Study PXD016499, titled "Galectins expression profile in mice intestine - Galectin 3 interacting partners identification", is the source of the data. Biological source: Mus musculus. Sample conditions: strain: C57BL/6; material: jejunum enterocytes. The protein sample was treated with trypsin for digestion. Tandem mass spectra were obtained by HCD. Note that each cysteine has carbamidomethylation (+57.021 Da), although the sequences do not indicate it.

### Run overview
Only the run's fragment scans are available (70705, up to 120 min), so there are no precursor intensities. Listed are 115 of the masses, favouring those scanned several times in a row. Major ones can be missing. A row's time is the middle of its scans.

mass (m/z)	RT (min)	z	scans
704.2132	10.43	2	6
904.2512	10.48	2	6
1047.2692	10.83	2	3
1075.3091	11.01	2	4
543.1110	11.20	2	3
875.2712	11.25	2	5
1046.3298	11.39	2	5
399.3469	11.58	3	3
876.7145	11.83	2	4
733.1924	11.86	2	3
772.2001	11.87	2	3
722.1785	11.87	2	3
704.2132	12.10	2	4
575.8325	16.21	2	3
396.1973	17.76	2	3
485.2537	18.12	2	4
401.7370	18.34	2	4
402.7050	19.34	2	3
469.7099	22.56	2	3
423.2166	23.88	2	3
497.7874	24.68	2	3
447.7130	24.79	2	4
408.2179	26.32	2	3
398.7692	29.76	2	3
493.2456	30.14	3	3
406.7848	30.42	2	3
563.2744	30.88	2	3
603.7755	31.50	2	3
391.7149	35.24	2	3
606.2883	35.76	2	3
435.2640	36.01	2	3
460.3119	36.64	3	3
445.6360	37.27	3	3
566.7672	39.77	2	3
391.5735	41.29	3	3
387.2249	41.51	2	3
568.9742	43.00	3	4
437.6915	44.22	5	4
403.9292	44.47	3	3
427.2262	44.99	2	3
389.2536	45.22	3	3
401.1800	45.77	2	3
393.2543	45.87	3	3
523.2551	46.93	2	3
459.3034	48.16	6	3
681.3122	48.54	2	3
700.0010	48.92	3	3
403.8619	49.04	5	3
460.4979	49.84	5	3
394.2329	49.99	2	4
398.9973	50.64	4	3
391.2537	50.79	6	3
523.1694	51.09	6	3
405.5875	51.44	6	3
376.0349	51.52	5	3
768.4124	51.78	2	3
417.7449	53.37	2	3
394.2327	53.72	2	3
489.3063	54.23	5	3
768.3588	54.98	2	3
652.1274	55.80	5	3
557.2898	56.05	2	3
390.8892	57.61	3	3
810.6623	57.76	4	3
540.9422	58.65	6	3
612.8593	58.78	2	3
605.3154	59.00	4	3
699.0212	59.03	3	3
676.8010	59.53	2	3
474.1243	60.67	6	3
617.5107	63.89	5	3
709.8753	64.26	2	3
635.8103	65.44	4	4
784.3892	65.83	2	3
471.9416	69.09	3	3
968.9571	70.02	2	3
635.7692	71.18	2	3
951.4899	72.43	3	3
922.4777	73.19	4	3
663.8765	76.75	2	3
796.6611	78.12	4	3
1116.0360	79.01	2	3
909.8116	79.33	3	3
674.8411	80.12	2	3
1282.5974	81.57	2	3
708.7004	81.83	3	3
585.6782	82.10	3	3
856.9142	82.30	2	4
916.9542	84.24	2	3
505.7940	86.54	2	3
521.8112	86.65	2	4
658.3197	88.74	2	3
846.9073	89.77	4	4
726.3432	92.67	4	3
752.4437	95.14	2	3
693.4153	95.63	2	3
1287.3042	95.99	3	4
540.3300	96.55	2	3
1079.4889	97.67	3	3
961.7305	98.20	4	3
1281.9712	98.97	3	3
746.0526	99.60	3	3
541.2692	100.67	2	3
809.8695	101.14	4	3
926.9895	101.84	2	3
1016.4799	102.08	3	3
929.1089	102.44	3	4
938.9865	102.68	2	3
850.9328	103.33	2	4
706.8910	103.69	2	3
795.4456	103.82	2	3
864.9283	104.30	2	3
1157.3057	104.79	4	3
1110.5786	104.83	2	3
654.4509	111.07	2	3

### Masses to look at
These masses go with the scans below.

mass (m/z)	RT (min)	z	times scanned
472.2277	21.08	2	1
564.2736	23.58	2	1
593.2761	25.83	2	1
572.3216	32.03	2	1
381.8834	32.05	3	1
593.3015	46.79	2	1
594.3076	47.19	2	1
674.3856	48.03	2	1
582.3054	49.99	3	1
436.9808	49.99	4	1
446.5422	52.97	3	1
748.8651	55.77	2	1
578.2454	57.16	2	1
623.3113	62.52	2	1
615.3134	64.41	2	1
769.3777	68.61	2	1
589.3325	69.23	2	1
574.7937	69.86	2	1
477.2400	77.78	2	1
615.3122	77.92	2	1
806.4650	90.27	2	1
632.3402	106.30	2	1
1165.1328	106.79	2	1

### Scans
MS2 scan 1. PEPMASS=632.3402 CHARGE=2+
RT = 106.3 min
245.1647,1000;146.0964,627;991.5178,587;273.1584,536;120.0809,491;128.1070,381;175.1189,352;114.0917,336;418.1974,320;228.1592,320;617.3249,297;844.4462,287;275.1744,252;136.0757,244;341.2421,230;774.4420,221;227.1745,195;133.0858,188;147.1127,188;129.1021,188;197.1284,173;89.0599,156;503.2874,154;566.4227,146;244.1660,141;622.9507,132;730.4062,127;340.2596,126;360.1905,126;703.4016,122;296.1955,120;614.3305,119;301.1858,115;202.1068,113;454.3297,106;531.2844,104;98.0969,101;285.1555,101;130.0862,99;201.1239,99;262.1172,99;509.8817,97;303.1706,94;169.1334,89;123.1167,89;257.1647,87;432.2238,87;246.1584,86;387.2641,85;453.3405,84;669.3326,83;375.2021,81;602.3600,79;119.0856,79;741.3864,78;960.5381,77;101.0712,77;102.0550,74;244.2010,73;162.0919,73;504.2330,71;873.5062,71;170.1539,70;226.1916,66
Candidate: (+26)-VFFNILEEAR (likely)
Annotation: a1 = 98.10; imm. E = 102.06; imm. F = 120.08; y1 = 175.12; a2 = 245.16; y2 = 246.16; b2 = 273.16; y3 = 375.20; y4 = 504.23; y5 = 617.32; y6 = 730.41; y7 = 844.45; y8 = 991.52

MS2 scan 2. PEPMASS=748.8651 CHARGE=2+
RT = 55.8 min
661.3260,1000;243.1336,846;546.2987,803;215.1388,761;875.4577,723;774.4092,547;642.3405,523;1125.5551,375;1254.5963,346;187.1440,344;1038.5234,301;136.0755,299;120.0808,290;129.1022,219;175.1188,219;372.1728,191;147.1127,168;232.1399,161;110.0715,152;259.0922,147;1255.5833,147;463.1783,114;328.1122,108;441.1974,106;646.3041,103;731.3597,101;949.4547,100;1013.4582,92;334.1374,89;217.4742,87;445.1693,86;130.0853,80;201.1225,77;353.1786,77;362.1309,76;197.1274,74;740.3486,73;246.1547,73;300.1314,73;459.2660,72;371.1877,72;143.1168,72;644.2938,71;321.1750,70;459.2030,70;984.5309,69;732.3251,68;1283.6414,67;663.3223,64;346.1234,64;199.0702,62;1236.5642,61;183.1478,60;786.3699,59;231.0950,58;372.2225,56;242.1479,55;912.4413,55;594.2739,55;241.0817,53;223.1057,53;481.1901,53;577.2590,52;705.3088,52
Candidate: IEESYTLN(deam)SNLGR (near certain)
Annotation: imm. Y = 136.08; y1 = 175.12; a2 = 215.14; internal-EE-CO = 231.10; y2 = 232.14; internal-EE-H2O = 241.08; b2 = 243.13; internal-EE = 259.09; internal-EES-H2O = 328.11; internal-EES = 346.12; b3 = 372.17; b4-H2O = 441.20; b4 = 459.20; y4 = 459.27; internal-ESYT = 481.19; y5 = 546.30; y6-NH3 = 644.29; y6 = 661.33; b6-H2O = 705.31; prec-NH3^2 = 740.35; y7 = 774.41; y8 = 875.46; y9 = 1038.52; y10 = 1125.56; y11 = 1254.60

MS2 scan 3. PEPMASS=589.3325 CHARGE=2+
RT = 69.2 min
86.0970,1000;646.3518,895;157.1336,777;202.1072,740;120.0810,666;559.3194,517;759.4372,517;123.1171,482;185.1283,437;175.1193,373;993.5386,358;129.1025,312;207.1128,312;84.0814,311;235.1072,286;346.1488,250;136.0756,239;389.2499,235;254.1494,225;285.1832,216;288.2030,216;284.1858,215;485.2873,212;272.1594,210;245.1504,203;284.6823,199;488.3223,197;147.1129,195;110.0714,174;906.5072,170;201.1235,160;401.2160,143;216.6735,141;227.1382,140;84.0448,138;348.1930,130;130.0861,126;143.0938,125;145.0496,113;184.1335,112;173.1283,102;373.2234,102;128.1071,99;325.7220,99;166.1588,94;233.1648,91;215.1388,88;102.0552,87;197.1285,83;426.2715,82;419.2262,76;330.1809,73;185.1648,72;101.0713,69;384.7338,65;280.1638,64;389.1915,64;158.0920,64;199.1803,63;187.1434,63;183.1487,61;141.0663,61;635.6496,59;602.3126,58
Candidate: ALSFLSPSLSR (near certain)
Annotation: imm. L/I = 86.10; imm. F = 120.08; a2 = 157.13; y1-NH3 = 158.09; internal-LS-CO = 173.13; y1 = 175.12; b2 = 185.13; internal-LS = 201.12; internal-SF-CO = 207.11; internal-SF = 235.11; b3-H2O = 254.15; b3 = 272.16; y5^2 = 280.16; internal-LSF-H2O = 330.18; internal-LSF = 348.19; b4-H2O = 401.22; b4 = 419.23; y5 = 559.32; y6 = 646.35; y7 = 759.44; y8 = 906.51; y9 = 993.54

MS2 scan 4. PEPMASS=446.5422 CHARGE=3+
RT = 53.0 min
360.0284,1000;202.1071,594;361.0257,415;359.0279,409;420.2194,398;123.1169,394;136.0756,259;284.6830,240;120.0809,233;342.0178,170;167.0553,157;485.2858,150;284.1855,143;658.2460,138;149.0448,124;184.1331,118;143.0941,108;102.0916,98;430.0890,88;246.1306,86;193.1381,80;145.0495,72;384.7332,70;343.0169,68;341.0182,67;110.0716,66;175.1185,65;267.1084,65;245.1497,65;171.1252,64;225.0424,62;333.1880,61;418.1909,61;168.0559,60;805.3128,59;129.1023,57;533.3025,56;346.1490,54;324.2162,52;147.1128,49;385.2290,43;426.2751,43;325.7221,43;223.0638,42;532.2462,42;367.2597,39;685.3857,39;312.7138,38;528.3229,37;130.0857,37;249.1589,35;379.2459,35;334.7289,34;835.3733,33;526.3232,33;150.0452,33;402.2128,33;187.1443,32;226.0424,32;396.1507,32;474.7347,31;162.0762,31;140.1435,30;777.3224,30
Candidate: HEEFDFISGTR (near certain)
Annotation: imm. H = 110.07; imm. F = 120.08; y1 = 175.12; b2 = 267.11; y3 = 333.19; b3 = 396.15; y4-H2O = 402.21; y4 = 420.22; y5 = 533.30; b5 = 658.25; a6 = 777.32; b6 = 805.31

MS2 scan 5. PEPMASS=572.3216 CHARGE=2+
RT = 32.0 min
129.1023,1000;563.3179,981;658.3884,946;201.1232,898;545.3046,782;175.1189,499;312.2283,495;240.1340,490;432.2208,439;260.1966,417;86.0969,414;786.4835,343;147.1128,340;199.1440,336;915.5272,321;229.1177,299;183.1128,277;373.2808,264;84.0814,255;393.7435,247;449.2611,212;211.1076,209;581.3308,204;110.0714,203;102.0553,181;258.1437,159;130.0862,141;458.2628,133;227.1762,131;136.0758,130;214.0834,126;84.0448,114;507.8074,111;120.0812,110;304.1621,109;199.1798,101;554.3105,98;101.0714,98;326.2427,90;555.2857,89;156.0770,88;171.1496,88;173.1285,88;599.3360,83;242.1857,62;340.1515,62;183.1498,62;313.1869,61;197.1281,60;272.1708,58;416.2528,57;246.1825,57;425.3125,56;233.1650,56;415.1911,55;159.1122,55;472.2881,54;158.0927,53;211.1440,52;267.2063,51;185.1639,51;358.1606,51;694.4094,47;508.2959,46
Candidate: EVEKLIQER (near certain)
Annotation: imm. E-H2O = 84.04; imm. K-NH3 = 84.08; imm. L/I = 86.10; imm. Q = 101.07; a1 = 102.06; y1-NH3 = 158.09; y1 = 175.12; internal-LI-CO = 199.18; a2 = 201.12; b2-H2O = 211.11; internal-LI = 227.18; b2 = 229.12; internal-EK-H2O = 240.13; internal-KL = 242.19; internal-EK = 258.14; y2 = 304.16; b3-H2O = 340.15; b3 = 358.16; y6^2 = 393.74; y3-NH3 = 415.19; y3 = 432.22; y7-H2O^2 = 449.26; y7^2 = 458.26; y4 = 545.30; prec-H2O^2 = 563.32; b5-H2O = 581.33; b5 = 599.34; y5 = 658.39; b6-H2O = 694.41; y6 = 786.48; y7 = 915.53

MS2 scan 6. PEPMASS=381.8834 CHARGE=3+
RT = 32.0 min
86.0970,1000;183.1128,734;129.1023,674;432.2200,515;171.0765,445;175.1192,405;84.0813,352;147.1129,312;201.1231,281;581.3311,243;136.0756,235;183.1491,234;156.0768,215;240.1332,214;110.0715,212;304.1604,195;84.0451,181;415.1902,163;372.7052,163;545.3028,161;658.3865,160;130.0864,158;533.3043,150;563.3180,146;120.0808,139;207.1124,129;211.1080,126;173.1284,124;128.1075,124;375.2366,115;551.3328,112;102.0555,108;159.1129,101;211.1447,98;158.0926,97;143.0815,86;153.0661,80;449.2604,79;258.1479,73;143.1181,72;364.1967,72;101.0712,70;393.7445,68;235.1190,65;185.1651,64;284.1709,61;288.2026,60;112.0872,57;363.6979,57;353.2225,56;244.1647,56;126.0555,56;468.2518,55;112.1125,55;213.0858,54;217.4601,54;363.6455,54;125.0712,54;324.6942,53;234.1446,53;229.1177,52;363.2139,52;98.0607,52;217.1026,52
The same neutral mass as scan 5, in a different charge state and at about the same time. Recurring here: that scan's b2, y1, y2, y3, y4, y5 and y6^2.
Candidate: EVEKLIQER (near certain)
Annotation: imm. E-H2O = 84.05; imm. K-NH3 = 84.08; imm. L/I = 86.10; imm. Q = 101.07; a1 = 102.06; imm. R-NH3 = 112.09; y1-NH3 = 158.09; y1 = 175.12; a2 = 201.12; b2-H2O = 211.11; b2 = 229.12; b4-NH3^2 = 235.12; y2 = 304.16; y6^2 = 393.74; y3-NH3 = 415.19; y3 = 432.22; y7-H2O^2 = 449.26; y4 = 545.30; b5-H2O = 581.33; y5 = 658.39

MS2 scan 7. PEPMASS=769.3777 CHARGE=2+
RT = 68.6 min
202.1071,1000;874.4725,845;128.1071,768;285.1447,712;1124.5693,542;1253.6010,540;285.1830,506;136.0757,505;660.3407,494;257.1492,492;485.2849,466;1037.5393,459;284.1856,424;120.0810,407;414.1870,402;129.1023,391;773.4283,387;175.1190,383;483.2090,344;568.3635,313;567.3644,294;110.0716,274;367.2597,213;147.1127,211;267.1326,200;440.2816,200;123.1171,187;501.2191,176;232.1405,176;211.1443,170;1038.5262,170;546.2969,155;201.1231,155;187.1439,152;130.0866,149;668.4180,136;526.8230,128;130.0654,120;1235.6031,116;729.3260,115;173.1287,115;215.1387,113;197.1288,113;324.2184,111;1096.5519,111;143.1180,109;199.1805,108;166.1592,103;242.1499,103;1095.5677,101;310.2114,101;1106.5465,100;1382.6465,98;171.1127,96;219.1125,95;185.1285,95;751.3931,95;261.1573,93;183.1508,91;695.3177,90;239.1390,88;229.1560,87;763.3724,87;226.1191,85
Against scan 2, the neutral mass is about 41.03 Da heavier. Shared peaks include scan 2's y1, y2 and y5.
Candidate: (ac)-IEESYTLNSNLGR (likely)
Annotation: a1 = 128.11; imm. Y = 136.08; internal-LG-CO = 143.12; internal-LG = 171.11; y1 = 175.12; internal-TL-CO = 187.14; internal-TL-H2O = 197.13; internal-TL = 215.14; y2 = 232.14; a2 = 257.15; b2-H2O = 267.13; b2 = 285.14; b3 = 414.19; b4-H2O = 483.21; b4 = 501.22; y5 = 546.30; y6 = 660.34; y7 = 773.43; y8 = 874.47; y9 = 1037.54; y10-H2O = 1106.55; y10 = 1124.57; y11-H2O = 1235.60; y11 = 1253.60; y12 = 1382.65

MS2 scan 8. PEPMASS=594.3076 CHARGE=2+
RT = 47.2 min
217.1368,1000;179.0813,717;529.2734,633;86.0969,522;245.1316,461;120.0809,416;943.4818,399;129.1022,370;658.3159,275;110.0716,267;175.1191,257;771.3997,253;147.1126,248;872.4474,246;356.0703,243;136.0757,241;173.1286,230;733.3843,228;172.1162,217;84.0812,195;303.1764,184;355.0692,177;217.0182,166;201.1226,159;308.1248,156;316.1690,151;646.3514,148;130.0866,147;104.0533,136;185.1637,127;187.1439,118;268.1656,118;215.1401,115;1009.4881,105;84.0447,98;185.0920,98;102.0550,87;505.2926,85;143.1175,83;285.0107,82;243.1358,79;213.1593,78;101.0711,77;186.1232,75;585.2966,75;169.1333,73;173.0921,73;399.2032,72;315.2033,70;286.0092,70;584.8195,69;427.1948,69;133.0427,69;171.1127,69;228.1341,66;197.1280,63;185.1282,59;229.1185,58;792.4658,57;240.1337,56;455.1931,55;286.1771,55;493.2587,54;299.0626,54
Candidate: MLATLEPEQR (near certain)
Annotation: imm. E-H2O = 84.04; imm. L/I = 86.10; imm. Q = 101.07; imm. E = 102.06; imm. M = 104.05; internal-AT = 173.09; y1 = 175.12; internal-LA = 185.13; internal-TL-CO = 187.14; internal-TL-H2O = 197.13; internal-TL = 215.14; a2 = 217.14; internal-LE = 243.14; b2 = 245.13; internal-LAT-H2O = 268.17; internal-LAT = 286.18; y2 = 303.18; b3 = 316.17; b4-H2O = 399.20; y4 = 529.27; y5 = 658.32; y6 = 771.40; y7 = 872.45; y8 = 943.48

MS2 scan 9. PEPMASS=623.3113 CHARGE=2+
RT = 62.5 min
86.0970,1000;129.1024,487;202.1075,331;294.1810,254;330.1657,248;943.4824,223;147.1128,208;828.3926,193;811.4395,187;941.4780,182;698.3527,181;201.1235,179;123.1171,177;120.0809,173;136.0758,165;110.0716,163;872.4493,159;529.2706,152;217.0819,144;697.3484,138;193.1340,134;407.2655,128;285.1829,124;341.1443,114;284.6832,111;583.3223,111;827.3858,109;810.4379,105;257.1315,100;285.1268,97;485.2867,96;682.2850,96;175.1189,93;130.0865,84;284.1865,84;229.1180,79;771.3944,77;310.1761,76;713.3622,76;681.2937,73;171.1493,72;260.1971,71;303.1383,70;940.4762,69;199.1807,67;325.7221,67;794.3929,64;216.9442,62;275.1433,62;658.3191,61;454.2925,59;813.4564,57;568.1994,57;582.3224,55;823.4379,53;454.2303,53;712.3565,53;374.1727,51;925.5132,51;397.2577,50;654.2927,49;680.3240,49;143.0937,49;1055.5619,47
Compared with scan 8, this peptide measures about 58.01 Da heavier. Shared peaks include scan 8's y1, y4, y5, y6, y7 and y8. Moved by the same mass: scan 8's b2 to 303.14, b3 to 374.17.
Candidate: (ac)-M(ox)LATLEPEQR (likely)
Annotation: imm. L/I = 86.10; y1 = 175.12; a2 = 275.14; b2-H2O = 285.13; b2 = 303.14; b3-CH4SO = 310.18; b3 = 374.17; y4 = 529.27; y5 = 658.32; y6 = 771.39; y7 = 872.45; y8 = 943.48

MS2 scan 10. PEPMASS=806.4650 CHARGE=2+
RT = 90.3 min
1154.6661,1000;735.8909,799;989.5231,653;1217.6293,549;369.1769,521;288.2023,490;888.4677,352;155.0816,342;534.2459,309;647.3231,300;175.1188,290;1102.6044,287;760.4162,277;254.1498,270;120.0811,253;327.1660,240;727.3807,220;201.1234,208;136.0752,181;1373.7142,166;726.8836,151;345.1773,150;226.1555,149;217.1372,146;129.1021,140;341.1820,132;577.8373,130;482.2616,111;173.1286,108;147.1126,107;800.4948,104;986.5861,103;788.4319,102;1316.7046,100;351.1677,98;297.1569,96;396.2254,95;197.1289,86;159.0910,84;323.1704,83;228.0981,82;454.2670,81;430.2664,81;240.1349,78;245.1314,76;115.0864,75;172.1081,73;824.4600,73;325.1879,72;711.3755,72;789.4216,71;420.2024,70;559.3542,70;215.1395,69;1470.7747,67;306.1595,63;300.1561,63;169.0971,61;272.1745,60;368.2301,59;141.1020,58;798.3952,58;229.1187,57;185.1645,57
Candidate: VTGSIPAWLQGTLLR (near certain)
Annotation: imm. W = 159.09; a2 = 173.13; y1 = 175.12; b2 = 201.12; b3-H2O = 240.13; y2 = 288.20; b4-H2O = 327.17; b4 = 345.18; y5 = 559.35; y10^2 = 577.84; y7 = 800.49; y8 = 986.59; y10 = 1154.67

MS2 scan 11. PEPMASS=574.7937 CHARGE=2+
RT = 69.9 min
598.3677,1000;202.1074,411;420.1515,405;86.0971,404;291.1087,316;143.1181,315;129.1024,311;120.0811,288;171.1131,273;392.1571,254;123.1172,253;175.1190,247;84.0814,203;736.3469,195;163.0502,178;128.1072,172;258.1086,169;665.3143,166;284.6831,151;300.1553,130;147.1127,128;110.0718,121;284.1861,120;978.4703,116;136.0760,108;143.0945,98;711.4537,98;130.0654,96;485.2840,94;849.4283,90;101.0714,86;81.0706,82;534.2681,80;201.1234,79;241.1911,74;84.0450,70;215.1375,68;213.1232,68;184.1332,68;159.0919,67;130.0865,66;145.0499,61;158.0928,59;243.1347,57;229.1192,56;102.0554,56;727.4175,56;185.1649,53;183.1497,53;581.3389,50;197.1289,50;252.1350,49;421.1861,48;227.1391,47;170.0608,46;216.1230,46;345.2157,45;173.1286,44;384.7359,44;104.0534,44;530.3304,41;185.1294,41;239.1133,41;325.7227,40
Candidate: AVELAMIMDR (near certain)
Annotation: imm. E-H2O = 84.05; imm. L/I = 86.10; imm. E = 102.06; imm. M = 104.05; a2 = 143.12; y1-NH3 = 158.09; b2 = 171.11; y1 = 175.12; b3 = 300.16; y3 = 421.19; y4 = 534.27; y5 = 665.31; y6 = 736.35; y7 = 849.43; y8 = 978.47

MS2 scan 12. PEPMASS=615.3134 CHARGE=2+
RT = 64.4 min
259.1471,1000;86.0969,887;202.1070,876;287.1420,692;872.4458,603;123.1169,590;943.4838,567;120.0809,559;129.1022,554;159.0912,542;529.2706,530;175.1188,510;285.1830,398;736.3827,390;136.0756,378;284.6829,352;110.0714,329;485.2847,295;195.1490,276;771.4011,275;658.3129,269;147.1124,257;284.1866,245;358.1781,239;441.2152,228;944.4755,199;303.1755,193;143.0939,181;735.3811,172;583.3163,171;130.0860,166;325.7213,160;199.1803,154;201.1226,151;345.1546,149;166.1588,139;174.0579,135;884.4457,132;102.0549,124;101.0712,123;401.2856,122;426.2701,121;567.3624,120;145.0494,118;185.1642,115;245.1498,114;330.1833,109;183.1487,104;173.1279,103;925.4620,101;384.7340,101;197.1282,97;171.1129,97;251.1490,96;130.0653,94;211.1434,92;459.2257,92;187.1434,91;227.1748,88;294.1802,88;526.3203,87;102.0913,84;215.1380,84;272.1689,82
Against scan 8, the neutral mass is about 42.01 Da heavier. Shared peaks include that scan's y1, y2, y4, y5, y6, y7 and y8. Shifted by that mass: that scan's b2 to 287.14, b3 to 358.18.
Candidate: (ac)-MLATLEPEQR (very likely)
Annotation: imm. L/I = 86.10; imm. Q = 101.07; imm. E = 102.05; b1 = 174.06; y1 = 175.12; a2 = 259.15; b2 = 287.14; y2 = 303.18; a3 = 330.18; b3 = 358.18; b4-H2O = 441.22; b4 = 459.23; y4 = 529.27; y5 = 658.31; y6 = 771.40; y7 = 872.45; y8 = 943.48

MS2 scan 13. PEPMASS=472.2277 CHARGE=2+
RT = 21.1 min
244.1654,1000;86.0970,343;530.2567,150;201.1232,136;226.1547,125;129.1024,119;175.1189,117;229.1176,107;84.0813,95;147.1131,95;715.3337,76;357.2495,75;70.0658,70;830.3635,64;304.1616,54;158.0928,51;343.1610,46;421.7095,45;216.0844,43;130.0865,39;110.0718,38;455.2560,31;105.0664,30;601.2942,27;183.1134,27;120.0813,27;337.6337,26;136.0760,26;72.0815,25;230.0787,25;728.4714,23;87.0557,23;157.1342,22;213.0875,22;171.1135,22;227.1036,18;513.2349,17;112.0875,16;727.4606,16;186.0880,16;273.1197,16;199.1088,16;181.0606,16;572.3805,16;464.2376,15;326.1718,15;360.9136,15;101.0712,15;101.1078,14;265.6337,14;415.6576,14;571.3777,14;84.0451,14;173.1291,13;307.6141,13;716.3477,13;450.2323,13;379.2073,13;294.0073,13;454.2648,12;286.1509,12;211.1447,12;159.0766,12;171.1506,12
Candidate: IDNAPEER (near certain)
Annotation: imm. P = 70.07; imm. E-H2O = 84.05; imm. L/I = 86.10; imm. N = 87.06; imm. R-NH3 = 112.09; y1-NH3 = 158.09; y1 = 175.12; a2 = 201.12; b2 = 229.12; y4^2 = 265.63; y2-H2O = 286.15; y2 = 304.16; b3 = 343.16; y4-NH3 = 513.23; y4 = 530.26; y5 = 601.29; y6 = 715.33; y7 = 830.36

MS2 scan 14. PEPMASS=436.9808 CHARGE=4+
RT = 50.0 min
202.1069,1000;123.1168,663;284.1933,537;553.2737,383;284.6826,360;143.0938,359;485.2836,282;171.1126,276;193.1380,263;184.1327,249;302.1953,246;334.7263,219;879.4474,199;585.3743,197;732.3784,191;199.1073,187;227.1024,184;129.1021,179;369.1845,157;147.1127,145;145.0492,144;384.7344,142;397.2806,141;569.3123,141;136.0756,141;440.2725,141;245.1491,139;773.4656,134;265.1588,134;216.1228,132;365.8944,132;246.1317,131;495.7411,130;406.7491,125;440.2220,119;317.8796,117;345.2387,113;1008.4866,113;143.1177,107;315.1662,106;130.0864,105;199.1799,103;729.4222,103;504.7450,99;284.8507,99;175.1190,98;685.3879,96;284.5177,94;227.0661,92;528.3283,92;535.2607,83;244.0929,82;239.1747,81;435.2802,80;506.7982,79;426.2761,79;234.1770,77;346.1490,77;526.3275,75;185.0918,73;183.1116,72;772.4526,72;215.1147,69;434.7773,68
Candidate: VALLQDPEFYEHRK (near certain)
Annotation: y1-H2O = 129.10; y1-NH3 = 130.09; imm. Y = 136.08; a2 = 143.12; y1 = 147.11; b2 = 171.11; b3 = 284.19; y8^3 = 369.18; b4 = 397.28; y6^2 = 440.22; y3 = 440.27; y7-H2O^2 = 495.74; y7^2 = 504.75; y8^2 = 553.27; y4 = 569.31; y5 = 732.38; y6 = 879.45; y7 = 1008.49

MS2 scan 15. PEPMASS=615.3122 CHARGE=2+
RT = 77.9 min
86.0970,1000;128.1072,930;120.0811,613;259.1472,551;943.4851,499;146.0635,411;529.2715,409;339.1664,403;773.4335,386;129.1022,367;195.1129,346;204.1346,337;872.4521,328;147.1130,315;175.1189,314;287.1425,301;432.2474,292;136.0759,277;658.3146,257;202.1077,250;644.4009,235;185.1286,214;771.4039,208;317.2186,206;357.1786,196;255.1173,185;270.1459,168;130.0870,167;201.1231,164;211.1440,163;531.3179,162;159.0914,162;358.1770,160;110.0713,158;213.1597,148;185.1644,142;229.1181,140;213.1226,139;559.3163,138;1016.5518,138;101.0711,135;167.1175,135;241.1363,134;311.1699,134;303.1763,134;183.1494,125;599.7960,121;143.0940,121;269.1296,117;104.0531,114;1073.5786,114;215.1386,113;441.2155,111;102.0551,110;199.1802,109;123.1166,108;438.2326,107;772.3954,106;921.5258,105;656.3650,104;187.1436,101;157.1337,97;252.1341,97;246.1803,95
The same precursor as scan 12, but 14 min later. Recurring here: scan 12's b3, y1, y2, y4, y5, y6, y7 and y8.
Candidate: (ac)-MLATLEPEQR (likely)
Annotation: imm. L/I = 86.10; imm. Q = 101.07; imm. E = 102.06; imm. M = 104.05; a1 = 146.06; y1 = 175.12; a2 = 259.15; b2-H2O = 269.13; b2 = 287.14; y2 = 303.18; b3 = 358.18; b4-H2O = 441.22; y4 = 529.27; y5 = 658.31; y6 = 771.40; y7 = 872.45; y8 = 943.49

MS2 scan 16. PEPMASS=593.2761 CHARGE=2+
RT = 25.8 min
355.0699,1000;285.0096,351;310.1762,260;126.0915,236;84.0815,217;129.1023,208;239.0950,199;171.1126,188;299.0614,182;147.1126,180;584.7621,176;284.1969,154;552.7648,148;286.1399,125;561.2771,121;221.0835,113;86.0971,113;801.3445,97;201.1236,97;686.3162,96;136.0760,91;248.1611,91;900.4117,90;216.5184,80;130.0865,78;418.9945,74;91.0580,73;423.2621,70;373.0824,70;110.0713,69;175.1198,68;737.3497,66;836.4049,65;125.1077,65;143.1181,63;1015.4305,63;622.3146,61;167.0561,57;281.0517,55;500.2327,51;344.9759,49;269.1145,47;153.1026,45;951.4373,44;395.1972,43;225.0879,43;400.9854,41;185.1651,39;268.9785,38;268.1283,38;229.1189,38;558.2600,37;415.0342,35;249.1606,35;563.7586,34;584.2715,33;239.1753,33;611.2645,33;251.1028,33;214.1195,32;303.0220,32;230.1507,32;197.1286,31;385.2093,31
Candidate: (ac)-KDVDGAYM(ox)TK (very likely)
Annotation: imm. K-NH3 = 84.08; y1-H2O = 129.10; y1-NH3 = 130.09; imm. Y = 136.08; a1 = 143.12; y1 = 147.11; b1 = 171.11; y2-H2O = 230.15; y2 = 248.16; b2-H2O = 268.13; b2-NH3 = 269.11; b2 = 286.14; b3 = 385.21; y3 = 395.20; b4 = 500.23; y4 = 558.26; prec-CH4SO^2 = 561.28; prec-H2O^2 = 584.27; prec-NH3^2 = 584.76; b6-NH3 = 611.26; y6-CH4SO = 622.31; y6 = 686.32; y7-CH4SO = 737.35; y7 = 801.34; y8 = 900.41; y9-CH4SO = 951.44; y9 = 1015.43

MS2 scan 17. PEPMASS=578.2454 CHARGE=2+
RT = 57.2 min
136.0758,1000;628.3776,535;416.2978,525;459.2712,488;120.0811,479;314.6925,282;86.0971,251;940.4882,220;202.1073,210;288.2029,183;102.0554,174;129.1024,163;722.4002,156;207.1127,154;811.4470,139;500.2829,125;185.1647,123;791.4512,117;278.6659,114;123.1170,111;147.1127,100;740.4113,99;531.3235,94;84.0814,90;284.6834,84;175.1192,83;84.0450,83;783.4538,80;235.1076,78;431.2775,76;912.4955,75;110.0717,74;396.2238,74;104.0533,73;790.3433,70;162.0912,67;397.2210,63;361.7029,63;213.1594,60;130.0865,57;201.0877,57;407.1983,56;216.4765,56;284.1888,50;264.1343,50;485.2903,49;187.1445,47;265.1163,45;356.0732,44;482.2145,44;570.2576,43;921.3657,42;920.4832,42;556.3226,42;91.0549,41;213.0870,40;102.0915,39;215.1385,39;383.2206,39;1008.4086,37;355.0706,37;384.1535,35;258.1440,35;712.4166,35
Candidate: FSMGYYMEK (near certain)
Annotation: imm. E-H2O = 84.05; imm. K-NH3 = 84.08; imm. E = 102.06; imm. M = 104.05; imm. F = 120.08; y1-H2O = 129.10; y1-NH3 = 130.09; imm. Y = 136.08; y1 = 147.11; a2 = 207.11; b2 = 235.11; y2-H2O = 258.14; internal-GYY = 384.15; y3 = 407.20; y4 = 570.26; y6 = 790.34; y8 = 1008.41

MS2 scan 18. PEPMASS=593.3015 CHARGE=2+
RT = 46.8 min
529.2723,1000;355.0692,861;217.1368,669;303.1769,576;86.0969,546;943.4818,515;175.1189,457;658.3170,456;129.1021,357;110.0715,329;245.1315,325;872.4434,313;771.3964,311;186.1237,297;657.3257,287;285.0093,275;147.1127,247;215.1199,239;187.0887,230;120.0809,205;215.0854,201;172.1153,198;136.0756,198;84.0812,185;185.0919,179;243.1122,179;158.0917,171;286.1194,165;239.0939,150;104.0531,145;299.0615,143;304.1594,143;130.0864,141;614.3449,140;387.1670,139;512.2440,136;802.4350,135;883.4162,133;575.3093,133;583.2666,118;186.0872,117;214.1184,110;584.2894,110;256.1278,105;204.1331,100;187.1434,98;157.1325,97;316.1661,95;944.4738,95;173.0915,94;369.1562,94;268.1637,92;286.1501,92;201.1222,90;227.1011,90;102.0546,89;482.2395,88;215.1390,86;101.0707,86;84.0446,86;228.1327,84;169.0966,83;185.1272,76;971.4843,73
Candidate: unidentified

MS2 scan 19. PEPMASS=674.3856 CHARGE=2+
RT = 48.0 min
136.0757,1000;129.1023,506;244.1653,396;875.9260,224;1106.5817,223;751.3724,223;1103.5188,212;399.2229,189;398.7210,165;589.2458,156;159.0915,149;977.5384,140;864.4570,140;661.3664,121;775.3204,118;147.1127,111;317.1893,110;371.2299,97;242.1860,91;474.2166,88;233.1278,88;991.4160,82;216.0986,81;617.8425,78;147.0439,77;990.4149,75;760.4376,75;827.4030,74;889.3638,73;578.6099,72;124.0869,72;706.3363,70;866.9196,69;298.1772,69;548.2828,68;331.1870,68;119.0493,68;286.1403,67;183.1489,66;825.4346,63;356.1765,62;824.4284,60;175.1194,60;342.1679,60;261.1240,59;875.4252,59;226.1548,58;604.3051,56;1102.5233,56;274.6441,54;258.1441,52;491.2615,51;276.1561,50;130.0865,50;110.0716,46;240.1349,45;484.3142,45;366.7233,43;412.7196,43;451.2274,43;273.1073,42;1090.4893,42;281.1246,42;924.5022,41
Candidate: LKELIFQETAR (near certain)
Annotation: y1 = 175.12; b2 = 242.19; b3 = 371.23; b4 = 484.31; y5 = 604.31; y10^2 = 617.84; y6 = 751.37; y7 = 864.46; y8 = 977.54; y9 = 1106.58

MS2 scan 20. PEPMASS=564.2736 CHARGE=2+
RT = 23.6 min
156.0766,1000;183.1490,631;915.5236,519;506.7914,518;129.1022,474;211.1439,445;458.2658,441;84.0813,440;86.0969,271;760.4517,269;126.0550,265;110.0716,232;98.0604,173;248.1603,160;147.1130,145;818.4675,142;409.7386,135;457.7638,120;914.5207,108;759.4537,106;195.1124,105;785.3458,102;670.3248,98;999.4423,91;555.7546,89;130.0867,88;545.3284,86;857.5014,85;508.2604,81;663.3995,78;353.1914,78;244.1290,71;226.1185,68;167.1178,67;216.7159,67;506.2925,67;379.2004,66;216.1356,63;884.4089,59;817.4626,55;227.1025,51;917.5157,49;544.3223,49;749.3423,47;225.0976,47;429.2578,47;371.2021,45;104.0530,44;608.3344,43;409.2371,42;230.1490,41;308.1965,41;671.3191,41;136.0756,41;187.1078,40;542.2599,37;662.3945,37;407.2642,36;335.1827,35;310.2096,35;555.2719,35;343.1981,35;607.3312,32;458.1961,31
Candidate: KDVDGAYMTK (near certain)
Annotation: imm. K-NH3 = 84.08; imm. M = 104.05; y1-H2O = 129.10; y1-NH3 = 130.09; imm. Y = 136.08; y1 = 147.11; a2 = 216.14; b2-H2O = 226.12; b2-NH3 = 227.10; y2-H2O = 230.15; b2 = 244.13; y2 = 248.16; b3 = 343.20; y3 = 379.20; y4 = 542.26; prec-H2O^2 = 555.27; prec-NH3^2 = 555.75; y6 = 670.32; b7 = 749.34; y7 = 785.35; y8 = 884.41; y9 = 999.44

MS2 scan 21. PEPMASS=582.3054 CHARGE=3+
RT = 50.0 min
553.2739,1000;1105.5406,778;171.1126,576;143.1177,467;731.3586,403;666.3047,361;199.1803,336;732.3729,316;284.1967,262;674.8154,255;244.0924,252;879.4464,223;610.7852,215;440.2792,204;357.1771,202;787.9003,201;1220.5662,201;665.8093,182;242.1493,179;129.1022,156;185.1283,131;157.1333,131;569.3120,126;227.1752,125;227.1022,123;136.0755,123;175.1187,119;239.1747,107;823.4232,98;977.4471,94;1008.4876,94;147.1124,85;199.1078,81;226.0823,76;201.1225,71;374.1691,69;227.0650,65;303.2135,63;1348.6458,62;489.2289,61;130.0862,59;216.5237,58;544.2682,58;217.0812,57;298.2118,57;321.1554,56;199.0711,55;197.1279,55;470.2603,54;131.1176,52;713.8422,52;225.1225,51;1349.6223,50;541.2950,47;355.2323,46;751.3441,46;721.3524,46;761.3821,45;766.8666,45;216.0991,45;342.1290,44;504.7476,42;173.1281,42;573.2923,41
The same neutral mass as scan 14, in a different charge state and at about the same time. Recurring here: that scan's b3, y1, y4, y5, y6, y7, y7^2 and y8^2.
Candidate: VALLQDPEFYEHRK (near certain)
Annotation: y1-H2O = 129.10; y1-NH3 = 130.09; imm. Y = 136.08; a2 = 143.12; y1 = 147.11; internal-AL-CO = 157.13; b2 = 171.11; internal-AL = 185.13; internal-PE-CO = 199.11; internal-LL-CO = 199.18; internal-QD-CO = 216.10; internal-PE = 227.10; internal-LL = 227.18; internal-LQ = 242.15; internal-QD = 244.09; b3 = 284.20; internal-ALL = 298.21; y2 = 303.21; internal-DPE = 342.13; internal-LLQ = 355.23; internal-LQD = 357.18; internal-PEF = 374.17; internal-LLQD = 470.26; y7^2 = 504.75; y8-H2O^2 = 544.27; y8^2 = 553.27; y4 = 569.31; y9^2 = 610.79; y10-H2O^2 = 665.81; y10-NH3^2 = 666.30; y10^2 = 674.82; y11^2 = 731.36; y5 = 732.37; y12^2 = 787.90; y13^2 = 823.42; y6 = 879.45; y7 = 1008.49; y8 = 1105.54; y9 = 1220.57

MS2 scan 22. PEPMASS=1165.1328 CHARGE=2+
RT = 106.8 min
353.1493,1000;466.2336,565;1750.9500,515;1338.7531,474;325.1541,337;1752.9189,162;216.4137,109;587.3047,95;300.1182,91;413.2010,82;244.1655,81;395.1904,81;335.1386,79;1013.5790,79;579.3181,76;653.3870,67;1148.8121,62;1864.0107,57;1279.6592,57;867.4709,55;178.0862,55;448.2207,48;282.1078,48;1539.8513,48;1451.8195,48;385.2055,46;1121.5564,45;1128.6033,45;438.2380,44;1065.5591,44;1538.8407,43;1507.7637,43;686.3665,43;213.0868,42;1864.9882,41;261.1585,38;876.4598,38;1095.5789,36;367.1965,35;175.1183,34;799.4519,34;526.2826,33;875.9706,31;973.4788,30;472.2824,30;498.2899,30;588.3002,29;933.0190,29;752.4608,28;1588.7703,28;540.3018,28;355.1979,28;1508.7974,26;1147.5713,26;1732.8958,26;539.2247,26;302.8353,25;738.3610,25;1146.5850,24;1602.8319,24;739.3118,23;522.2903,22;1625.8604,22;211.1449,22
Candidate: (ac)-YFILPDSLPLDTLLVDVEPK (very likely)
Annotation: a1 = 178.09; internal-LP = 211.14; internal-PD = 213.09; y2 = 244.17; internal-FI = 261.16; internal-PDS-H2O = 282.11; internal-PDS = 300.12; a2 = 325.15; b2-H2O = 335.14; b2 = 353.15; y3-H2O = 355.20; internal-LPDS = 413.20; a3 = 438.24; b3-H2O = 448.22; b3 = 466.23; y4 = 472.28; internal-PLDTL = 540.30; b4 = 579.32; y5 = 587.30; internal-PLDTLL = 653.39; y6 = 686.37; y7 = 799.45; y16-NH3^2 = 867.47; y16^2 = 875.97; y9 = 1013.58; y10 = 1128.60; y12 = 1338.75; y13 = 1451.82; y14 = 1538.84; y14 isotope = 1539.85; b14-H2O = 1625.86; y16 = 1750.95; y17 = 1864.01

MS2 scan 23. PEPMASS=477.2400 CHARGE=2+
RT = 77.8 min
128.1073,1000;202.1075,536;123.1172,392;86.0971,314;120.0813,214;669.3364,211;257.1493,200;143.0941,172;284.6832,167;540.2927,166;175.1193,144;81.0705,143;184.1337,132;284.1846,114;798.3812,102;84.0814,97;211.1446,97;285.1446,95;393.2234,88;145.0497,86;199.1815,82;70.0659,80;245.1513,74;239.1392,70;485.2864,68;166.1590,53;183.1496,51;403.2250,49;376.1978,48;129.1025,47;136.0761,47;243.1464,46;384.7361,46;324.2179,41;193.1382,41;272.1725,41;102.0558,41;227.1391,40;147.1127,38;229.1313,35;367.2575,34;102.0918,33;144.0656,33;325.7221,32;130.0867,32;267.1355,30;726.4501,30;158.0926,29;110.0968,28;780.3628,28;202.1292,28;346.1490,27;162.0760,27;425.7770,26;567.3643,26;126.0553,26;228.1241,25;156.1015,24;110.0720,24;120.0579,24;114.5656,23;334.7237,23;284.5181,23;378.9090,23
Candidate: (ac)-LEEFFAR (very likely)
Annotation: imm. L/I = 86.10; imm. E = 102.06; imm. F = 120.08; a1 = 128.11; b1 = 156.10; y1-NH3 = 158.09; y1 = 175.12; y2-NH3 = 229.13; a2 = 257.15; b2-H2O = 267.14; b2 = 285.14; y3-NH3 = 376.20; y3 = 393.22; y4 = 540.29; y5 = 669.34; y6-H2O = 780.36; y6 = 798.38

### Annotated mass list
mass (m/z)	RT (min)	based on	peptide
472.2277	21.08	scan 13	IDNAPEER
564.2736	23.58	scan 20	KDVDGAYMTK
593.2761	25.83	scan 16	(ac)-KDVDGAYM(ox)TK
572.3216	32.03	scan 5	EVEKLIQER
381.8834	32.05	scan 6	EVEKLIQER
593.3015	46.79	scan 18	not assigned
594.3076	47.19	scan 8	MLATLEPEQR
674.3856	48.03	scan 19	LKELIFQETAR
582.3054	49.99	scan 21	VALLQDPEFYEHRK
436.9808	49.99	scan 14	VALLQDPEFYEHRK
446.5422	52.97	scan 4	HEEFDFISGTR
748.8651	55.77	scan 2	IEESYTLN(deam)SNLGR
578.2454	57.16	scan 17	FSMGYYMEK
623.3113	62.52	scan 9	(ac)-M(ox)LATLEPEQR (uncertain)
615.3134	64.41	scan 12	(ac)-MLATLEPEQR
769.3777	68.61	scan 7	(ac)-IEESYTLNSNLGR (uncertain)
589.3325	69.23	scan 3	ALSFLSPSLSR
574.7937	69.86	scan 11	AVELAMIMDR
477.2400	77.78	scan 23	(ac)-LEEFFAR
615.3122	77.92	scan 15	(ac)-MLATLEPEQR (uncertain)
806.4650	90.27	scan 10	VTGSIPAWLQGTLLR
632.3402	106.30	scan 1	(+26)-VFFNILEEAR (uncertain)
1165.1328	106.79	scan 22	(ac)-YFILPDSLPLDTLLVDVEPK